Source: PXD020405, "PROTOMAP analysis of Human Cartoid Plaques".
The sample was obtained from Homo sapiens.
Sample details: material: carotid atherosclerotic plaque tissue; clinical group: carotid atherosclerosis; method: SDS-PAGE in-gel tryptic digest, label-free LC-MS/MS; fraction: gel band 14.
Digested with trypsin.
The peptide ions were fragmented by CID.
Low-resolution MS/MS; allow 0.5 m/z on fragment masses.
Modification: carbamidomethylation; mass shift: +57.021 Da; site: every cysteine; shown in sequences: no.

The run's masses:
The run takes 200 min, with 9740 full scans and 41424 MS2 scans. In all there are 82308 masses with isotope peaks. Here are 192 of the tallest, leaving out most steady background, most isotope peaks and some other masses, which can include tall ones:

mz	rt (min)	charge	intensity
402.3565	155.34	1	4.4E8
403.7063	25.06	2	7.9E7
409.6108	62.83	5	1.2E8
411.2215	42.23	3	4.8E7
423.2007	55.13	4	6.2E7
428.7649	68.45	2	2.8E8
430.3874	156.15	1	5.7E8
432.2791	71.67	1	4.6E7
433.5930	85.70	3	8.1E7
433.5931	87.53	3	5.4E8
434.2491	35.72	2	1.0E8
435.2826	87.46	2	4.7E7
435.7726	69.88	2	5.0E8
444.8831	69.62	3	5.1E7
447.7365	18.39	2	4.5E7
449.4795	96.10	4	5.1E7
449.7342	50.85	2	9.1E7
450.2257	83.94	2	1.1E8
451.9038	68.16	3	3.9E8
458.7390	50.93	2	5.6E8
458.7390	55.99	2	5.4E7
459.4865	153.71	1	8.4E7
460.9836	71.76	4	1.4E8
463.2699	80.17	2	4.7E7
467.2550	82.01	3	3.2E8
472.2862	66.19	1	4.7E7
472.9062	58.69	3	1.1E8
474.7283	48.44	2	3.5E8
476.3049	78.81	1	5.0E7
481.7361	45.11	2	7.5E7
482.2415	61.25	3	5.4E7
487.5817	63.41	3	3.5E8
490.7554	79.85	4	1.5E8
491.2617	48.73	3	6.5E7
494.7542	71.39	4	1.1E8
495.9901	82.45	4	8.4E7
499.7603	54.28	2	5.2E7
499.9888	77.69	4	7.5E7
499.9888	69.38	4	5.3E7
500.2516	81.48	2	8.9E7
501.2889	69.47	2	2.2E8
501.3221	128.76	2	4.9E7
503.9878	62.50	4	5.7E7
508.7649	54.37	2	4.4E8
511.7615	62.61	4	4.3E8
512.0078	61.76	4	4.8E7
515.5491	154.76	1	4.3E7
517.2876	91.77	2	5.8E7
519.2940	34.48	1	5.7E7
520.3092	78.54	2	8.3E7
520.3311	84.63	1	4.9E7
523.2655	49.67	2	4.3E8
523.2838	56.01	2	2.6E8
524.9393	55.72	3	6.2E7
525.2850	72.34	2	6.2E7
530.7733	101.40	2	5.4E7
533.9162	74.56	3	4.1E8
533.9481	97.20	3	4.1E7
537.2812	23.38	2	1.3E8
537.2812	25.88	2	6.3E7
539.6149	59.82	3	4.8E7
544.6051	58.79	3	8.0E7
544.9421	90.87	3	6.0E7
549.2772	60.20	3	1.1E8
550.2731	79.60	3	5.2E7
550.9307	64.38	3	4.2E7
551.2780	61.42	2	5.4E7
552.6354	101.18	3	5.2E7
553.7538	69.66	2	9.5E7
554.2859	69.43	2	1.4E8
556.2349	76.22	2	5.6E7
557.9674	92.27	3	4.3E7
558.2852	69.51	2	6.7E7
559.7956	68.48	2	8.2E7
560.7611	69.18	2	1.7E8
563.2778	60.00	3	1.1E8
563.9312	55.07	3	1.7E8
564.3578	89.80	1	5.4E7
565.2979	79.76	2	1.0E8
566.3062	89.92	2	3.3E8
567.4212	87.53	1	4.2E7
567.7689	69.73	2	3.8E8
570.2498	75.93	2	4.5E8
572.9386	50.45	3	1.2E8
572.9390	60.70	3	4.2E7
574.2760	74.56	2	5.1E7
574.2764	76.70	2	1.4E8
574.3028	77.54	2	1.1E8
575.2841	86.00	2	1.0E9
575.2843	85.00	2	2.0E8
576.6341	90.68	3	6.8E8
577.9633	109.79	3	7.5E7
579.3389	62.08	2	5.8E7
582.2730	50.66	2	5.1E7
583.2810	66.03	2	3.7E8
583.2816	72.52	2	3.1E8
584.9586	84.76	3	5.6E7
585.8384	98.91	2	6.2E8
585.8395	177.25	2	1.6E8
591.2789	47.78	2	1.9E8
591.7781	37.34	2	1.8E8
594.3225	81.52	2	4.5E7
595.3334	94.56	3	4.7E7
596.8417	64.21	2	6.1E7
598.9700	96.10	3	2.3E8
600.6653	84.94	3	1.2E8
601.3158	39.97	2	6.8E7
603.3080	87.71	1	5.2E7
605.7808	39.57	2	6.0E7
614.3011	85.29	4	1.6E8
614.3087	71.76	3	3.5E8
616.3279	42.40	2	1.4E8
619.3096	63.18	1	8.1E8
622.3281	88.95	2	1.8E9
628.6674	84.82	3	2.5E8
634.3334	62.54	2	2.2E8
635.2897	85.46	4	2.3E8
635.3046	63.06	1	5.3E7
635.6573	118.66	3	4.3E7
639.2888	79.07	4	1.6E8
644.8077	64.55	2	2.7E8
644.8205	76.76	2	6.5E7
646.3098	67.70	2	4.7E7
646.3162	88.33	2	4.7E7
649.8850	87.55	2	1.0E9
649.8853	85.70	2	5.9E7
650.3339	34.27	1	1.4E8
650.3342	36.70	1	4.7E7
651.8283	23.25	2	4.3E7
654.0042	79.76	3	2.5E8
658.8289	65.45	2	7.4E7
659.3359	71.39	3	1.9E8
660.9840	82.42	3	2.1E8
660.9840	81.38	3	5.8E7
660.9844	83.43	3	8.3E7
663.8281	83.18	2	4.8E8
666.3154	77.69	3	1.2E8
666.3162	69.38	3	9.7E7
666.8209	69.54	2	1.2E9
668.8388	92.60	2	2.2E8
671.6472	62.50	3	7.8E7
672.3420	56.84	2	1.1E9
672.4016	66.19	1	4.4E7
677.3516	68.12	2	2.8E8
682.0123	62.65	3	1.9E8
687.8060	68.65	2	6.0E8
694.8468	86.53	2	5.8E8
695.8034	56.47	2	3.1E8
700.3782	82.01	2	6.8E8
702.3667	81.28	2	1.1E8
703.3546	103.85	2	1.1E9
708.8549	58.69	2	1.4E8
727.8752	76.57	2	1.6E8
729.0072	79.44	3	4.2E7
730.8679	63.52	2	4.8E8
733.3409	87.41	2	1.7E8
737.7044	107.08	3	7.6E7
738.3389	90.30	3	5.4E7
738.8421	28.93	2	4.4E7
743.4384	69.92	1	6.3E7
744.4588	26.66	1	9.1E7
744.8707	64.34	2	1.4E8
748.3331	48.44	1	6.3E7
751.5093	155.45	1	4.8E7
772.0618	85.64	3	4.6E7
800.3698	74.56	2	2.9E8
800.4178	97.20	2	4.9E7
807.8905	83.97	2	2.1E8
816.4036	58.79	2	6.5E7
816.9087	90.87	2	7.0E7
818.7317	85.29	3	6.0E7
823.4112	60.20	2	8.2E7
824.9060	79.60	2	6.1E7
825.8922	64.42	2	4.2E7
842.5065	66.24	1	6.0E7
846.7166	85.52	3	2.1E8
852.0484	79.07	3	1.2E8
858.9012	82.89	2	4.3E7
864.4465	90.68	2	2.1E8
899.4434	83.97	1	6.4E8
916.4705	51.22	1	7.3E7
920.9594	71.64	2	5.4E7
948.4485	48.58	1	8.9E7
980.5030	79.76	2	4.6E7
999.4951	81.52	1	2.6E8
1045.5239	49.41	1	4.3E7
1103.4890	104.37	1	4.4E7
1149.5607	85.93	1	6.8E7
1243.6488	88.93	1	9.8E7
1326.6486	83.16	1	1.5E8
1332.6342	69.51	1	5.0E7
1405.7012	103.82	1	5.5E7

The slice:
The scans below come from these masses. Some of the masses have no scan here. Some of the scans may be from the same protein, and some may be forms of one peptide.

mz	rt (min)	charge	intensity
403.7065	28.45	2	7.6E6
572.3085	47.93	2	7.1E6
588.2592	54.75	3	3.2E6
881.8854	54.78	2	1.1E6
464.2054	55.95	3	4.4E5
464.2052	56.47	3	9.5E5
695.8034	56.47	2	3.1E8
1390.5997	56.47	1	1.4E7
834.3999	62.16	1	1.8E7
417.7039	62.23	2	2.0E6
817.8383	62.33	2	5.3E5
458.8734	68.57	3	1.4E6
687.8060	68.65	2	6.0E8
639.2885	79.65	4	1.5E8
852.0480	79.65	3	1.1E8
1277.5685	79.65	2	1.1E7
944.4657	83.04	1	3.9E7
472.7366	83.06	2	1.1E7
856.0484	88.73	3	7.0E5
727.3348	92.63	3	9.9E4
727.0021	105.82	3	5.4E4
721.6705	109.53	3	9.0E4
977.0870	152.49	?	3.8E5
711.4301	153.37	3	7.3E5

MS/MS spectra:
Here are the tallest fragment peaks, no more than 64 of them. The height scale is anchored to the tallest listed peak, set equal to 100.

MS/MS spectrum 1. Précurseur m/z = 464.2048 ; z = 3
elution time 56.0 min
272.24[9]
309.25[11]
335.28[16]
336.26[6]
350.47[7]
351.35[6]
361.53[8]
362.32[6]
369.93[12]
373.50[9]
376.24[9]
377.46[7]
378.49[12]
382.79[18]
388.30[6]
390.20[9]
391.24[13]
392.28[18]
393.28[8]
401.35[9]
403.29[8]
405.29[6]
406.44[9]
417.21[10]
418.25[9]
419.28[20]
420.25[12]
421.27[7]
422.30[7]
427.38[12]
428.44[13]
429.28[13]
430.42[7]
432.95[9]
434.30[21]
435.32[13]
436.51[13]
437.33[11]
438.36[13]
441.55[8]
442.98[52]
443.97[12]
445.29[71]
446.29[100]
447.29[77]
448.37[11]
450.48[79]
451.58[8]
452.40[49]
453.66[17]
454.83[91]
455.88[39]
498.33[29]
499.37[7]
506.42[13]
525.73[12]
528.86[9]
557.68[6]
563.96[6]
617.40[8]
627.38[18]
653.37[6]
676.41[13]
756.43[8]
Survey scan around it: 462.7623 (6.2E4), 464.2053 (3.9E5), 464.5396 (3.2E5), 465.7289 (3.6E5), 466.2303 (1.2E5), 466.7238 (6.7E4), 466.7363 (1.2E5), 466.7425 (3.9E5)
Annotation: y3 = 335.28 | y4 = 498.33 | y5 = 627.38 | y6 = 756.43 | y7++ = 442.98 | b4 = 419.28 | b7++ = 382.79 | b9++ = 528.86 | a4 = 391.24 | y4 13C = 499.37
Suggested sequence: SLM(ox)ASEEEYSTK
Est. probability: 90%
Protein: Isoform 2 of Tropomyosin beta chain (TPM2, P07951-2) (or a close relative)

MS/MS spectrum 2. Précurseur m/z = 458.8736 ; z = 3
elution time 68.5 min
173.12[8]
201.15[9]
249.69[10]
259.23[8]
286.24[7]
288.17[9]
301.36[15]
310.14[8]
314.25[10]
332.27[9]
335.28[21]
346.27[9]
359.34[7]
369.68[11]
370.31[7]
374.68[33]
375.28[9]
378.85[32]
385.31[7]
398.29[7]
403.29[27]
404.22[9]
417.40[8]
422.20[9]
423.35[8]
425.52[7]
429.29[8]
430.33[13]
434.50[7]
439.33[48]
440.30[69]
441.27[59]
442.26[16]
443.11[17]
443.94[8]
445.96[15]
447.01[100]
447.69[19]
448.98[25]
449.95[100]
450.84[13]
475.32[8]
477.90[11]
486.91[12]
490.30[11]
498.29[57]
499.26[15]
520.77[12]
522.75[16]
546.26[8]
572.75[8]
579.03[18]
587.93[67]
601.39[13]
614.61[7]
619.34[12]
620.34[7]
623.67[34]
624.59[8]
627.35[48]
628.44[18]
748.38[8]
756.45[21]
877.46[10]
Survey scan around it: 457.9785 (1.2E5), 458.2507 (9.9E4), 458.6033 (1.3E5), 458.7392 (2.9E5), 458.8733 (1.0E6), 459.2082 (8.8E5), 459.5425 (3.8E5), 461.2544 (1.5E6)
Relative to scan 1, the neutral mass is about 15.99 Da lighter. Shared peaks include scan 1's y3, y4, y5 and y6. Moved by the same mass, divided by the ion's charge: scan 1's b4 to 403.29, b7++ to 374.68, b9++ to 520.77.
Annotation: y3 = 335.28 | y4 = 498.29 | y4++ = 249.69 | y5 = 627.35 | y6 = 756.45 | y6++ = 378.85 | y8++ = 486.91 | y10++ = 587.93 | b2 = 201.15 | b3 = 332.27 | b4 = 403.29 | b5 = 490.30 | b6 = 619.34 | b6++ = 310.14 | b7 = 748.38 | b7++ = 374.68 | b8 = 877.46 | b8++ = 439.33 | b9++ = 520.77 | y7-H2O++ = 434.50 | b4-H2O = 385.31 | b6-H2O++ = 301.36 | b8-H2O++ = 430.33 | a2 = 173.12 | b3-H2O or y5++ = 314.25 | b4 13C = 404.22 | y4 13C = 499.26 | y5 13C = 628.44
Suggested sequence: SLMASEEEYSTK
Est. probability: 99%
Protein: Isoform 2 of Tropomyosin beta chain (TPM2, P07951-2) (or a close relative)

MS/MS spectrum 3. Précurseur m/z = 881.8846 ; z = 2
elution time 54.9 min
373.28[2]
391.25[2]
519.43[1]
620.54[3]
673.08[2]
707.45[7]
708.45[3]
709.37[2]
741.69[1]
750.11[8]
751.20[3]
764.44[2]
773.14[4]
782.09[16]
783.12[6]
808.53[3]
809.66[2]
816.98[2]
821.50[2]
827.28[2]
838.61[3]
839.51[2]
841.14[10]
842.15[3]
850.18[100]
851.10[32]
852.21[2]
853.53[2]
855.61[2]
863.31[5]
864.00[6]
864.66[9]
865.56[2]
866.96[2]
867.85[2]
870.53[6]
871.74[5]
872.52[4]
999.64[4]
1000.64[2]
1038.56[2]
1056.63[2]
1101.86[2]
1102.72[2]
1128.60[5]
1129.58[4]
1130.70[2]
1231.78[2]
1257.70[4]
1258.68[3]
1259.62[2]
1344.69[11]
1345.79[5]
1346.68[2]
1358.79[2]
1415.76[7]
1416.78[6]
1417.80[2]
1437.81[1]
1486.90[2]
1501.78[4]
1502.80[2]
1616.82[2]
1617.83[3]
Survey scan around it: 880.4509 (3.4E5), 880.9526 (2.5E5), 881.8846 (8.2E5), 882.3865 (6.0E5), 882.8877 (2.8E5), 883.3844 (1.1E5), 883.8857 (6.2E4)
Against scan 1, the neutral mass is about 372.16 Da heavier. Moved by the same mass: that scan's y3 to 707.45 (y6 here), y4 to 870.53 (y7 here), y5 to 999.64 (y8 here), y6 to 1128.60 (y9 here).
Annotation: y3 = 391.25 | y4 = 519.43 | y6 = 707.45 | y7 = 870.53 | y8 = 999.64 | y9 = 1128.60 | y10 = 1257.70 | y11 = 1344.69 | y12 = 1415.76 | y13++ = 782.09 | y14++ = 838.61 | b7 = 764.44 | b9 = 1056.63 | b13 = 1501.78 | b14 = 1616.82 | b9-H2O = 1038.56 | y8 13C = 1000.64 | y9 13C = 1129.58 | y10 13C = 1258.68 | y11 13C = 1345.79 | y12 13C = 1416.78 | b13 13C = 1502.80
Suggested sequence: SLM(ox)ASEEEYSTKEDK
Est. probability: 99%
Protein: Isoform 2 of Tropomyosin beta chain (TPM2, P07951-2) (or a close relative)

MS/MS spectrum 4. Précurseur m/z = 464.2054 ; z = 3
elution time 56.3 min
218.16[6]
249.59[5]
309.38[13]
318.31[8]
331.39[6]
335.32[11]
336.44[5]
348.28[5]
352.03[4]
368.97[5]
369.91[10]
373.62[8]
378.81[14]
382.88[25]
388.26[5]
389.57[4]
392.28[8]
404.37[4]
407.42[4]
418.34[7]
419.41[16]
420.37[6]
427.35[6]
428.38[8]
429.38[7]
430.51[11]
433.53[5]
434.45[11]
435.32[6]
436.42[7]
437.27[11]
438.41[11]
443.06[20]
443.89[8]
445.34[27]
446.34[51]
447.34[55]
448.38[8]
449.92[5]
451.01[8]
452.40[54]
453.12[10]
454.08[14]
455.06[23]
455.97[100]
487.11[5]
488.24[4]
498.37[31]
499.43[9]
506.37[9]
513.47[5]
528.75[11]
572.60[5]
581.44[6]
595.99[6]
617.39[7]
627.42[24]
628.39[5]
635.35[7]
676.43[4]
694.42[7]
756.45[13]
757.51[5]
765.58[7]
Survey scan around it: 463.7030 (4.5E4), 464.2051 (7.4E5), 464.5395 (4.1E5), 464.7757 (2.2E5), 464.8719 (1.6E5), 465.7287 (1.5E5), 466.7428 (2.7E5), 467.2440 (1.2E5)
Same precursor as scan 1 and at about the same time. Recurring here: scan 1's b4, b7++, b9++, y3, y4, y5 and y6.
Annotation: y3 = 335.32 | y4 = 498.37 | y5 = 627.42 | y6 = 756.45 | y6++ = 378.81 | y10++ = 595.99 | b3 = 348.28 | b4 = 419.41 | b5 = 506.37 | b6 = 635.35 | b7++ = 382.88 | b8++ = 447.34 | b9++ = 528.75 | y6-H2O++ = 369.91 | y7-H2O++ = 434.45 | b6-H2O = 617.39 | b6-H2O++ = 309.38 | b8-H2O++ = 438.41 | b4 13C = 420.37 | y4 13C = 499.43 | y5 13C = 628.39 | y6 13C = 757.51
Suggested sequence: SLM(ox)ASEEEYSTK
Est. probability: 99%
Protein: Isoform 2 of Tropomyosin beta chain (TPM2, P07951-2) (or a close relative)

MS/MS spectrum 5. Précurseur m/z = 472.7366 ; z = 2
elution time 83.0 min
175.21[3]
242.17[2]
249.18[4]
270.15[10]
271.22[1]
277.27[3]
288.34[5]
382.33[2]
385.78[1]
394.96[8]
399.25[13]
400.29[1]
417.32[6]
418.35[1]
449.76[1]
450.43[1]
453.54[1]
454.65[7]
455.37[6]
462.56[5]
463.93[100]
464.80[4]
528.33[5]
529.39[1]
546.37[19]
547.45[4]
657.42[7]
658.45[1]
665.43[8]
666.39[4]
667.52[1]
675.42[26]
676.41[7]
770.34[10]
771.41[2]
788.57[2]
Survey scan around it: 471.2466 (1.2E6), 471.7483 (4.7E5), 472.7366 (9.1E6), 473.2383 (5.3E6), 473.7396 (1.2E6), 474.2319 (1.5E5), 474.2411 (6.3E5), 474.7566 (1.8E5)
Annotation: y1 = 175.21 | y2 = 288.34 | y3 = 417.32 | y4 = 546.37 | y5 = 675.42 | y6++ = 394.96 | b2 = 270.15 | b3 = 399.25 | b6 = 770.34 | a2 = 242.17 | precursor-H2O++ = 463.93 | y3 13C = 418.35 | y4 13C = 547.45 | y5 13C = 676.41
Suggested sequence: (fo)-QLEEELR
Est. probability: 90%
Protein: Isoform 2 of Tropomyosin beta chain (TPM2, P07951-2) (or a close relative)

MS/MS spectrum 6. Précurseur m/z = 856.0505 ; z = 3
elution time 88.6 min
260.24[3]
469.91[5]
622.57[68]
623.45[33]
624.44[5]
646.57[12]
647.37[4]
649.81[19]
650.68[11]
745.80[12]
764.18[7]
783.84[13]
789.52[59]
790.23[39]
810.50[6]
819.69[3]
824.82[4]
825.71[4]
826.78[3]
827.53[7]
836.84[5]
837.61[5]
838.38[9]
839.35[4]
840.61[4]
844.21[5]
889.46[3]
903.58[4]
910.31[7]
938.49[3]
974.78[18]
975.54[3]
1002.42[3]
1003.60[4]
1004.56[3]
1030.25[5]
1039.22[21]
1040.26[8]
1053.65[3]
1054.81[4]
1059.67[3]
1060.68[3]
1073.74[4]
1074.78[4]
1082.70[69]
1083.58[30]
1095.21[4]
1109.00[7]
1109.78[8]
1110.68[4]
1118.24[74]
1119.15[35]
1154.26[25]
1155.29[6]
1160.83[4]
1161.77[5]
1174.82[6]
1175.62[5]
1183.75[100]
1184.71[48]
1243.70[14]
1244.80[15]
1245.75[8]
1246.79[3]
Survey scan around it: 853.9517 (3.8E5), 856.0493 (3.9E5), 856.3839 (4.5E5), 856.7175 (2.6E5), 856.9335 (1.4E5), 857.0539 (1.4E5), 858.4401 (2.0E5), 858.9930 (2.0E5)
Relative to scan 2, this peptide measures about 1191.53 Da heavier. Moved by the same mass, divided by the ion's charge: that scan's y6++ to 974.78 (y15++ here), y8++ to 1082.70 (y17++ here), y10++ to 1183.75 (y19++ here).
Annotation: y2 = 260.24 | y6 = 810.50 | y7 = 938.49 | y7++ = 469.91 | y8 = 1053.65 | y15++ = 974.78 | y16++ = 1039.22 | y17++ = 1082.70 | y18++ = 1118.24 | y18+++ = 745.80 | y19++ = 1183.75 | y19+++ = 789.52 | b19++ = 1154.26
Suggested sequence: SLMASEEEYS(fo)TKEDKYEEEIK
Est. probability: 70%
Alternatives: SLMASEEEYST(fo)KEDKYEEEIK 10%; SLMASEEEYSTK(fo)EDKYEEEIK 5%
Protein: Isoform 2 of Tropomyosin beta chain (TPM2, P07951-2) (or a close relative)

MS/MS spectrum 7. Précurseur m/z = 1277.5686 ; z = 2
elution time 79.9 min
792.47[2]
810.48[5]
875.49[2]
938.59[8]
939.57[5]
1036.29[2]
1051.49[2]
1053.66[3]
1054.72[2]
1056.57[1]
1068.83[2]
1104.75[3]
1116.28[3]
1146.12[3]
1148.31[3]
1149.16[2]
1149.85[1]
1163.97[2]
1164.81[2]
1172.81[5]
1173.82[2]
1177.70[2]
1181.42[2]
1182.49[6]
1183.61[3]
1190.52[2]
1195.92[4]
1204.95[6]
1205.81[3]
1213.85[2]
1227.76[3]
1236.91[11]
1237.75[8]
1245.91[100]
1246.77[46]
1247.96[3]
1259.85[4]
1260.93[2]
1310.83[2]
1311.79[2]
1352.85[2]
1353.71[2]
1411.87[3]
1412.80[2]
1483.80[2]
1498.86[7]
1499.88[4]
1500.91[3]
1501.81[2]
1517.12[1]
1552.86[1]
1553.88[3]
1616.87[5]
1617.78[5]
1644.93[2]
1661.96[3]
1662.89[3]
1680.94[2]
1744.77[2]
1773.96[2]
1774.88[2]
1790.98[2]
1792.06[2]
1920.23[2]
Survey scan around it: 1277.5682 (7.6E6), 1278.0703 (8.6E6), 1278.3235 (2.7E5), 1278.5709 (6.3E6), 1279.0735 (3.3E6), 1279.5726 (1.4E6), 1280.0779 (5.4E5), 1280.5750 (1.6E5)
Against scan 3, this peptide measures about 791.37 Da heavier. Recurring here: scan 3's b9 and b14. Shifted by that mass: scan 3's y4 to 1310.83 (y10 here), y6 to 1498.86 (y12 here), y7 to 1661.96 (y13 here).
Annotation: y6 = 810.48 | y7 = 938.59 | y8 = 1053.66 | y10 = 1310.83 | y11 = 1411.87 | y12 = 1498.86 | y13 = 1661.96 | y17++ = 1068.83 | b9 = 1056.57 | b14 = 1616.87 | b8-H2O = 875.49 | y7 13C = 939.57 | y8 13C = 1054.72 | y10 13C = 1311.79 | y11 13C = 1412.80 | y12 13C = 1499.88 | b14 13C = 1617.78 | y13 13C = 1662.89
Suggested sequence: SLM(ox)ASEEEYSTKEDKYEEEIK
Est. probability: 99%
Protein: Isoform 2 of Tropomyosin beta chain (TPM2, P07951-2) (or a close relative)

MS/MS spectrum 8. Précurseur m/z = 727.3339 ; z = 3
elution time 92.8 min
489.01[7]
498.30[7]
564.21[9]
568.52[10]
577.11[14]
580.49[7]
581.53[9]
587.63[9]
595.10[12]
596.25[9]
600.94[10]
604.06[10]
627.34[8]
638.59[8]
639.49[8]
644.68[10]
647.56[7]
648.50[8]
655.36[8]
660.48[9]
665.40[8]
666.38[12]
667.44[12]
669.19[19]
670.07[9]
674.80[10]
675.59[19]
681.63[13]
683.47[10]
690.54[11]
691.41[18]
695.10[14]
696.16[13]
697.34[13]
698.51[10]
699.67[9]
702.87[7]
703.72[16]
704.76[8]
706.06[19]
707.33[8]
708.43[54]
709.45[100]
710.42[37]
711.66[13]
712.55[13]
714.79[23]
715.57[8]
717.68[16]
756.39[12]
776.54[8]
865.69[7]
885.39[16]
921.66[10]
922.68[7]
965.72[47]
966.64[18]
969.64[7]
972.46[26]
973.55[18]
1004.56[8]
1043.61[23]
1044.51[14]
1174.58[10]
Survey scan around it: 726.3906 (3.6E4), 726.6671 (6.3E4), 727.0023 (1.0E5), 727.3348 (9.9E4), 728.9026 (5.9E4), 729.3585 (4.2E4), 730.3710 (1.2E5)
Annotation: y4 = 498.30 | y5 = 627.34 | y6 = 756.39 | y7 = 885.39 | y8 = 972.46 | y9 = 1043.61 | y10 = 1174.58 | y17++ = 965.72 | b9 = 1004.56 | b10++ = 568.52 | b11++ = 604.06 | b12++ = 647.56 | b14++ = 776.54 | b13-H2O++ = 702.87 | y8 13C = 973.55 | y9 13C = 1044.51
Suggested sequence: TM(ox)DQALKSLMASEEEYSTK selected as M+2
Est. probability: 75%
Alternatives: TMDQALKSLM(ox)ASEEEYSTK selected as M+2 15%
Protein: Isoform 2 of Tropomyosin beta chain (TPM2, P07951-2) (or a close relative)

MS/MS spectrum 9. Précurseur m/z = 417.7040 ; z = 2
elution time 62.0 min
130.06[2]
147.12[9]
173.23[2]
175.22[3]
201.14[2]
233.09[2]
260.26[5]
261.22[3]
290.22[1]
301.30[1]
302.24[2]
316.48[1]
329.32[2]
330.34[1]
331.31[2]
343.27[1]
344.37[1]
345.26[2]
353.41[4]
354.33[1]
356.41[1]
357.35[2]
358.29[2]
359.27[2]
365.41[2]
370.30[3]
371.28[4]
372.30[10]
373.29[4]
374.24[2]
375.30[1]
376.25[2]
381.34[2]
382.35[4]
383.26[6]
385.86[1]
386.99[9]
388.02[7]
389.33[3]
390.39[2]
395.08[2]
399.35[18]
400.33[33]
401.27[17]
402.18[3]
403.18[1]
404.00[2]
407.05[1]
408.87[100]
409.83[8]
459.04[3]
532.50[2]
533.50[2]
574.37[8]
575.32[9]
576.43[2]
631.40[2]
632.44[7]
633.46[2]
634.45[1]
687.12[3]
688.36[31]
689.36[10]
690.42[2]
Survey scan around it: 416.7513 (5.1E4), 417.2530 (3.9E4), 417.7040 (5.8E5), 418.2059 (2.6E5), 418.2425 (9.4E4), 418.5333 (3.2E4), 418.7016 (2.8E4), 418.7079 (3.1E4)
Annotation: y1 = 147.12 | y2 = 260.26 | y5 = 574.37 | y6++ = 353.41 | b5 = 575.32 | b6 = 688.36 | b3-H2O = 358.29 | precursor-H2O++ = 408.87 | b5 13C = 576.43 | b6 13C = 689.36
Suggested sequence: (fo)-TMDQALK
Est. probability: 85%
Protein: Isoform 2 of Tropomyosin beta chain (TPM2, P07951-2) (or a close relative)

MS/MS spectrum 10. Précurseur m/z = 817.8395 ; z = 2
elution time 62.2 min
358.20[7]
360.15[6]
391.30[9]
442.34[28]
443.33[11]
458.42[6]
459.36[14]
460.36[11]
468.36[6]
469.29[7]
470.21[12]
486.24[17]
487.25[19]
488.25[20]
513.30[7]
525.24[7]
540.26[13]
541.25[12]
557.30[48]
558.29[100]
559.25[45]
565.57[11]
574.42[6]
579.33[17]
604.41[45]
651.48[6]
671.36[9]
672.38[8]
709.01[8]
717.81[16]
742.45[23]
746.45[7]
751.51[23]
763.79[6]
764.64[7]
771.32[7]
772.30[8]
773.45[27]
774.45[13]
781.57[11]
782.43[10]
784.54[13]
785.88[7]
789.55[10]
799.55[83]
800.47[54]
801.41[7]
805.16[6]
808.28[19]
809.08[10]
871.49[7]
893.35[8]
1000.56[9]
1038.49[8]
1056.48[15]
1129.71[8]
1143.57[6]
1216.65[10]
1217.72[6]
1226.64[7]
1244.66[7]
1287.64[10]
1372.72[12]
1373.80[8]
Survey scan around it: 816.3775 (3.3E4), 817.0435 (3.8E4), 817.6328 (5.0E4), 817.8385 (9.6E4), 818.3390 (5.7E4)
Relative to scan 3, this peptide measures about 128.09 Da lighter. Shared peaks include scan 3's b7 and b9. Shifted by that mass: that scan's y4 to 391.30 (y3 here), y6 to 579.33 (y5 here), y7 to 742.45 (y6 here), y8 to 871.49 (y7 here), y9 to 1000.56 (y8 here).
Annotation: y3 = 391.30 | y5 = 579.33 | y6 = 742.45 | y7 = 871.49 | y8 = 1000.56 | y9 = 1129.71 | y9++ = 565.57 | y10 = 1216.65 | y11 = 1287.64 | y12++ = 717.81 | b7 = 764.64 | b8 = 893.35 | b9 = 1056.48 | b10 = 1143.57 | b11 = 1244.66 | b12 = 1372.72 | b13++ = 751.51 | y12-H2O++ = 709.01 | b5-H2O = 488.25 | b7-H2O = 746.45 | b9-H2O = 1038.49 | b11-H2O = 1226.64 | y10 13C = 1217.72 | b12 13C = 1373.80
Suggested sequence: SLM(ox)ASEEEYSTKED
Est. probability: 99%
Protein: Isoform 2 of Tropomyosin beta chain (TPM2, P07951-2) (or a close relative)

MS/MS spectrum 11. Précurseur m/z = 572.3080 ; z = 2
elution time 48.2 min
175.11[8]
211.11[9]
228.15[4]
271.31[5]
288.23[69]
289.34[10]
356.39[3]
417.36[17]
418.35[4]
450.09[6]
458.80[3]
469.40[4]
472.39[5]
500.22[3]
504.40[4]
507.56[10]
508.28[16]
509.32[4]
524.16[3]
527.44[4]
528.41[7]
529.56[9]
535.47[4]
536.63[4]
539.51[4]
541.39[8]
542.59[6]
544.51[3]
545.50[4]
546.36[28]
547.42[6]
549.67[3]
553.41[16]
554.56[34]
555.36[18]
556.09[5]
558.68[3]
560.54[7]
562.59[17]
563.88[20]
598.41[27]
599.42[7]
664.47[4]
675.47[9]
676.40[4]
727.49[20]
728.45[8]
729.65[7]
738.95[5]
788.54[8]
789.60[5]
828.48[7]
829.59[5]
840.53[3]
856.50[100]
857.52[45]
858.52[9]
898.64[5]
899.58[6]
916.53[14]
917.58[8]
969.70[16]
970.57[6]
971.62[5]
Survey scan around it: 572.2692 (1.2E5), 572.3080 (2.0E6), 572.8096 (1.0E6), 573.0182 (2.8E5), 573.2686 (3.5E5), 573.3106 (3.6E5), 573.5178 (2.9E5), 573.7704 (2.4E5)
Against scan 5, the neutral mass is about 199.14 Da heavier. Recurring here: that scan's y1, y2, y3, y4 and y5. Shifted by that mass: that scan's b2 to 469.40 (b4 here), b3 to 598.41 (b5 here), b6 to 969.70 (b8 here).
Annotation: y1 = 175.11 | y2 = 288.23 | y3 = 417.36 | y4 = 546.36 | y5 = 675.47 | y6 = 788.54 | y7 = 916.53 | y7++ = 458.80 | b2 = 228.15 | b3 = 356.39 | b4 = 469.40 | b5 = 598.41 | b6 = 727.49 | b7 = 856.50 | b8 = 969.70 | y2-NH3 = 271.31 | y7-H2O = 898.64 | y7-NH3 = 899.58 | b2-NH3 = 211.11 | a7 = 828.48 | y3 13C = 418.35 | y4 13C = 547.42 | b5 13C = 599.42 | y5 13C = 676.40 | b6 13C = 728.45 | b7 13C = 857.52 | y7 13C = 917.58 | b8 13C = 970.57
Suggested sequence: ARQLEEELR
Est. probability: 99%
Protein: Isoform 2 of Tropomyosin beta chain (TPM2, P07951-2) (or a close relative)

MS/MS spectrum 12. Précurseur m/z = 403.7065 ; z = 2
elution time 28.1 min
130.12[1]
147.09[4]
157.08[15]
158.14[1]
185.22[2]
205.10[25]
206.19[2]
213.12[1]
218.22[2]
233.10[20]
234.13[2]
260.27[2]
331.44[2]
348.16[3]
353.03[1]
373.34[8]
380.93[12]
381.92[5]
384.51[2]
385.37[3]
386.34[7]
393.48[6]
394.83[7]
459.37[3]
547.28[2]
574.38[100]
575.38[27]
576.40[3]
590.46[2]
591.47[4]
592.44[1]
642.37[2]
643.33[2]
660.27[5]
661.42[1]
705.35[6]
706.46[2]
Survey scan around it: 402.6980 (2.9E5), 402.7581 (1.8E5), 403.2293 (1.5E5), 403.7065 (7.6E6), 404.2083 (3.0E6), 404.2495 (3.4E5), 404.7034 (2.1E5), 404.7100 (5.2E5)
Relative to scan 9, this peptide measures about 28.00 Da lighter. Recurring here: that scan's y1, y2 and y5. Moved by the same mass: that scan's b5 to 547.28, b6 to 660.27.
Annotation: y1 = 147.09 | y2 = 260.27 | y4 = 459.37 | y5 = 574.38 | y6 = 705.35 | b2 = 233.10 | b3 = 348.16 | b5 = 547.28 | b6 = 660.27 | b6-H2O = 642.37 | a2 = 205.10 | precursor-H2O++ = 394.83 | y5 13C = 575.38 | b6 13C = 661.42 | y6 13C = 706.46
Suggested sequence: TMDQALK
Est. probability: 99%
Protein: Isoform 2 of Tropomyosin beta chain (TPM2, P07951-2) (or a close relative)

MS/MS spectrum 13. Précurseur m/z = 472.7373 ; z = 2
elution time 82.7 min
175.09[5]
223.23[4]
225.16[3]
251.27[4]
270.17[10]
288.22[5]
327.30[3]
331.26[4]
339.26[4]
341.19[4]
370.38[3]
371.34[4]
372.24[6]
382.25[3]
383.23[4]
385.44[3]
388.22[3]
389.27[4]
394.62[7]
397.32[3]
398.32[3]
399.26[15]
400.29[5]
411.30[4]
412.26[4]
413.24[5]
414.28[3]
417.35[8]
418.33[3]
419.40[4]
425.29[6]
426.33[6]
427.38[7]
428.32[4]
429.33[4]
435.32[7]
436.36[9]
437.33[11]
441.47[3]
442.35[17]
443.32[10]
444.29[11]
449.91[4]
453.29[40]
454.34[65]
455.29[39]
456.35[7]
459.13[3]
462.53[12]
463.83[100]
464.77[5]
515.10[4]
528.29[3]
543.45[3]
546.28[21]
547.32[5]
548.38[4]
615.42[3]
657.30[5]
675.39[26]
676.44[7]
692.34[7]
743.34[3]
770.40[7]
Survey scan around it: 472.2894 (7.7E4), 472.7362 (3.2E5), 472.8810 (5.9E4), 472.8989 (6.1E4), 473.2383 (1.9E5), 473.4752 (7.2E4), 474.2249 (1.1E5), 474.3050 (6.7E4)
The same precursor as scan 5 and at about the same time. Recurring here: that scan's b2, b3, y1, y2, y3, y4 and y5.
Annotation: y1 = 175.09 | y2 = 288.22 | y3 = 417.35 | y4 = 546.28 | y5 = 675.39 | b2 = 270.17 | b3 = 399.26 | b5 = 657.30 | b3-NH3 = 382.25 | precursor-H2O++ = 463.83 | y3 13C = 418.33 | y4 13C = 547.32 | y5 13C = 676.44
Suggested sequence: (fo)-QLEEELR
Est. probability: 90%
Protein: Isoform 2 of Tropomyosin beta chain (TPM2, P07951-2) (or a close relative)

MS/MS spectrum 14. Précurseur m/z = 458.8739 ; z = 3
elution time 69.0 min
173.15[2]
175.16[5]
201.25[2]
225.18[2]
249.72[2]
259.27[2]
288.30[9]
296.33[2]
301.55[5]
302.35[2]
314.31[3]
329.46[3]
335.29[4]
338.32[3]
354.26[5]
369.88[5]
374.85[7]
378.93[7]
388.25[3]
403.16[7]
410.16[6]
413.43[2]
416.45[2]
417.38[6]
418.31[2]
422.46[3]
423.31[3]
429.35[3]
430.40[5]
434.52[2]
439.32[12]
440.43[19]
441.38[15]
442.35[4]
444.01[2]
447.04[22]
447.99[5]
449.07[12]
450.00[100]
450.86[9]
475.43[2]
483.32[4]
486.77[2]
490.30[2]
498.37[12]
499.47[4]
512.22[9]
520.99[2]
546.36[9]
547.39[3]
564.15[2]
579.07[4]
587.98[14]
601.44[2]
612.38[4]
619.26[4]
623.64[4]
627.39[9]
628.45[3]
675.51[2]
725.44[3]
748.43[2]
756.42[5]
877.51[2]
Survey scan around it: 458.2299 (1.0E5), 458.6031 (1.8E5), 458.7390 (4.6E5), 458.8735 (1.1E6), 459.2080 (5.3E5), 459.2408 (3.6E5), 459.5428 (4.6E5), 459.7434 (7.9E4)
Same precursor as scan 2 and at about the same time. Shared peaks include that scan's b8++, y3, y4, y5, y6, y6++, y8++ and y10++.
Annotation: y3 = 335.29 | y4 = 498.37 | y5 = 627.39 | y6 = 756.42 | y6++ = 378.93 | y8++ = 486.77 | y10++ = 587.98 | b2 = 201.25 | b4 = 403.16 | b5 = 490.30 | b6 = 619.26 | b7 = 748.43 | b8 = 877.51 | b8++ = 439.32 | a2 = 173.15 | y4 13C = 499.47 | y5 13C = 628.45
Suggested sequence: SLMASEEEYSTK
Est. probability: 99%
Protein: Isoform 2 of Tropomyosin beta chain (TPM2, P07951-2) (or a close relative)

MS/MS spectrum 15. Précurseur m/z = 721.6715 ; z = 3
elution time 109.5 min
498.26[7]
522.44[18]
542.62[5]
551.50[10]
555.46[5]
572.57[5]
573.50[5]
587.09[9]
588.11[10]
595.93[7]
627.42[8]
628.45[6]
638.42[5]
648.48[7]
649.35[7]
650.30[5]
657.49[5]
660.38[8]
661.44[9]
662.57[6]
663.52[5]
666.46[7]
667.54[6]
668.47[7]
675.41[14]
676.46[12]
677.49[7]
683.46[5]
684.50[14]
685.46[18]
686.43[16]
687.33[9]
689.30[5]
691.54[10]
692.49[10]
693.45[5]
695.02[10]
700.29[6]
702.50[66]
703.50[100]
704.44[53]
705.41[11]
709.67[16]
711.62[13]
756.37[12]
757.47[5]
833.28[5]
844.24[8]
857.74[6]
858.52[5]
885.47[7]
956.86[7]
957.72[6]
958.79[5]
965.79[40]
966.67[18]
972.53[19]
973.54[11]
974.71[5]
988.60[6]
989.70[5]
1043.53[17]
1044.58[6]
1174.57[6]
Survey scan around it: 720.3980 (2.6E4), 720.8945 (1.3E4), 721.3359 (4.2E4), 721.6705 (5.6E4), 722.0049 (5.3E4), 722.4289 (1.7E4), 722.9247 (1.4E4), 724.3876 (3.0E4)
Annotation: y4 = 498.26 | y5 = 627.42 | y6 = 756.37 | y7 = 885.47 | y8 = 972.53 | y9 = 1043.53 | y9++ = 522.44 | y10 = 1174.57 | y10++ = 588.11 | y17++ = 965.79 | b6 = 660.38 | b9 = 988.60 | b11++ = 595.93 | b13++ = 703.50 | b10-H2O++ = 551.50 | b11-H2O++ = 587.09 | b13-H2O++ = 695.02 | y6 13C = 757.47 | y8 13C = 973.54 | y9 13C = 1044.58
Suggested sequence: TMDQALKSLMASEEEYSTK selected as M+1
Est. probability: 99%
Protein: Isoform 2 of Tropomyosin beta chain (TPM2, P07951-2) (or a close relative)

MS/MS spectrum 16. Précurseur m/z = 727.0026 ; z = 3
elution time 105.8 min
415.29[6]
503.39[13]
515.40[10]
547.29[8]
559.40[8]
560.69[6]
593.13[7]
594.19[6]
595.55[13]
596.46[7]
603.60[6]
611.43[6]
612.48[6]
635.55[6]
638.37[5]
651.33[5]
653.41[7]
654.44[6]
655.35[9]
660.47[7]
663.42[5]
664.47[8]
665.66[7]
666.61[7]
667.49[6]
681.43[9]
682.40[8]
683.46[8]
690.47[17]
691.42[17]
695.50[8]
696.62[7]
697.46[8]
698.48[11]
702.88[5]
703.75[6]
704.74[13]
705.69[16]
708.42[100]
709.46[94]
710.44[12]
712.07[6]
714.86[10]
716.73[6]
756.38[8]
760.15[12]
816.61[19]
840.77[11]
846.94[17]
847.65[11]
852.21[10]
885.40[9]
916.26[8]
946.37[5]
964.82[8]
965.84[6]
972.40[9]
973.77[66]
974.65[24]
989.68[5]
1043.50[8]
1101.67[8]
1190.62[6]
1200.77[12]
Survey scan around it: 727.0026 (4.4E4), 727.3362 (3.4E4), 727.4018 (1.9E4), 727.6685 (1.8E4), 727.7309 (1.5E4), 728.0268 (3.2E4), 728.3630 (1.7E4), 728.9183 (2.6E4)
Annotation: y6 = 756.38 | y7 = 885.40 | y8 = 972.40 | y9 = 1043.50 | y10 = 1190.62 | y13++ = 760.15 | y14++ = 816.61 | y15++ = 852.21 | y17++ = 973.77 | b5 = 547.29 | b6 = 660.47 | b13++ = 712.07 | b15++ = 840.77
Suggested sequence: TMDQALKSLM(ox)ASEEEYSTK selected as M+1
Est. probability: 99%
Protein: Isoform 2 of Tropomyosin beta chain (TPM2, P07951-2) (or a close relative)

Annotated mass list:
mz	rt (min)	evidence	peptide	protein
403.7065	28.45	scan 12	TMDQALK	TPM2 (or a close relative)
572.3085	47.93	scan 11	ARQLEEELR	TPM2 (or a close relative)
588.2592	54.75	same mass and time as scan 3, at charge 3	SLM(ox)ASEEEYSTKEDK	TPM2 (or a close relative)
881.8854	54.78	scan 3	SLM(ox)ASEEEYSTKEDK	TPM2 (or a close relative)
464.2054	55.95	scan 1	SLM(ox)ASEEEYSTK	TPM2 (or a close relative)
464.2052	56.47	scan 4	SLM(ox)ASEEEYSTK	TPM2 (or a close relative)
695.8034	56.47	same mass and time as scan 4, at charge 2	SLM(ox)ASEEEYSTK	TPM2 (or a close relative)
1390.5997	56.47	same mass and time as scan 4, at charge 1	SLM(ox)ASEEEYSTK	TPM2 (or a close relative)
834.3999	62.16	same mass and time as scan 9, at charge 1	(fo)-TMDQALK	TPM2 (or a close relative)
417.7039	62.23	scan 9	(fo)-TMDQALK	TPM2 (or a close relative)
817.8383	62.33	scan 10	SLM(ox)ASEEEYSTKED	TPM2 (or a close relative)
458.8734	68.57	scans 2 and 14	SLMASEEEYSTK	TPM2 (or a close relative)
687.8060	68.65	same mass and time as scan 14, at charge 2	SLMASEEEYSTK	TPM2 (or a close relative)
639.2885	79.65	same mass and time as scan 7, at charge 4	SLM(ox)ASEEEYSTKEDKYEEEIK	TPM2 (or a close relative)
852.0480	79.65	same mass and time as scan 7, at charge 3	SLM(ox)ASEEEYSTKEDKYEEEIK	TPM2 (or a close relative)
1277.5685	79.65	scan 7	SLM(ox)ASEEEYSTKEDKYEEEIK	TPM2 (or a close relative)
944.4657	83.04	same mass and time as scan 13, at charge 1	(fo)-QLEEELR	TPM2 (or a close relative)
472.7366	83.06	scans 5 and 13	(fo)-QLEEELR	TPM2 (or a close relative)
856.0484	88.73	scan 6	SLMASEEEYS(fo)TKEDKYEEEIK (site uncertain)	TPM2 (or a close relative)
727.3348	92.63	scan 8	TM(ox)DQALKSLMASEEEYSTK selected as M+2 (site uncertain)	TPM2 (or a close relative)
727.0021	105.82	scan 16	TMDQALKSLM(ox)ASEEEYSTK selected as M+1	TPM2 (or a close relative)
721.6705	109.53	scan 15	TMDQALKSLMASEEEYSTK selected as M+1	TPM2 (or a close relative)
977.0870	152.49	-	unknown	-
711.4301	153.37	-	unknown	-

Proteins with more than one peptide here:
- Scans 1, 2, 3, 4, 5, 6, 7, 8, 9, 10, 11, 12, 13, 14, 15 and 16: 8 peptides of Isoform 2 of Tropomyosin beta chain (TPM2, P07951-2). These scans cover residues 190-226 of its 284 residues. Each could also come from a close relative.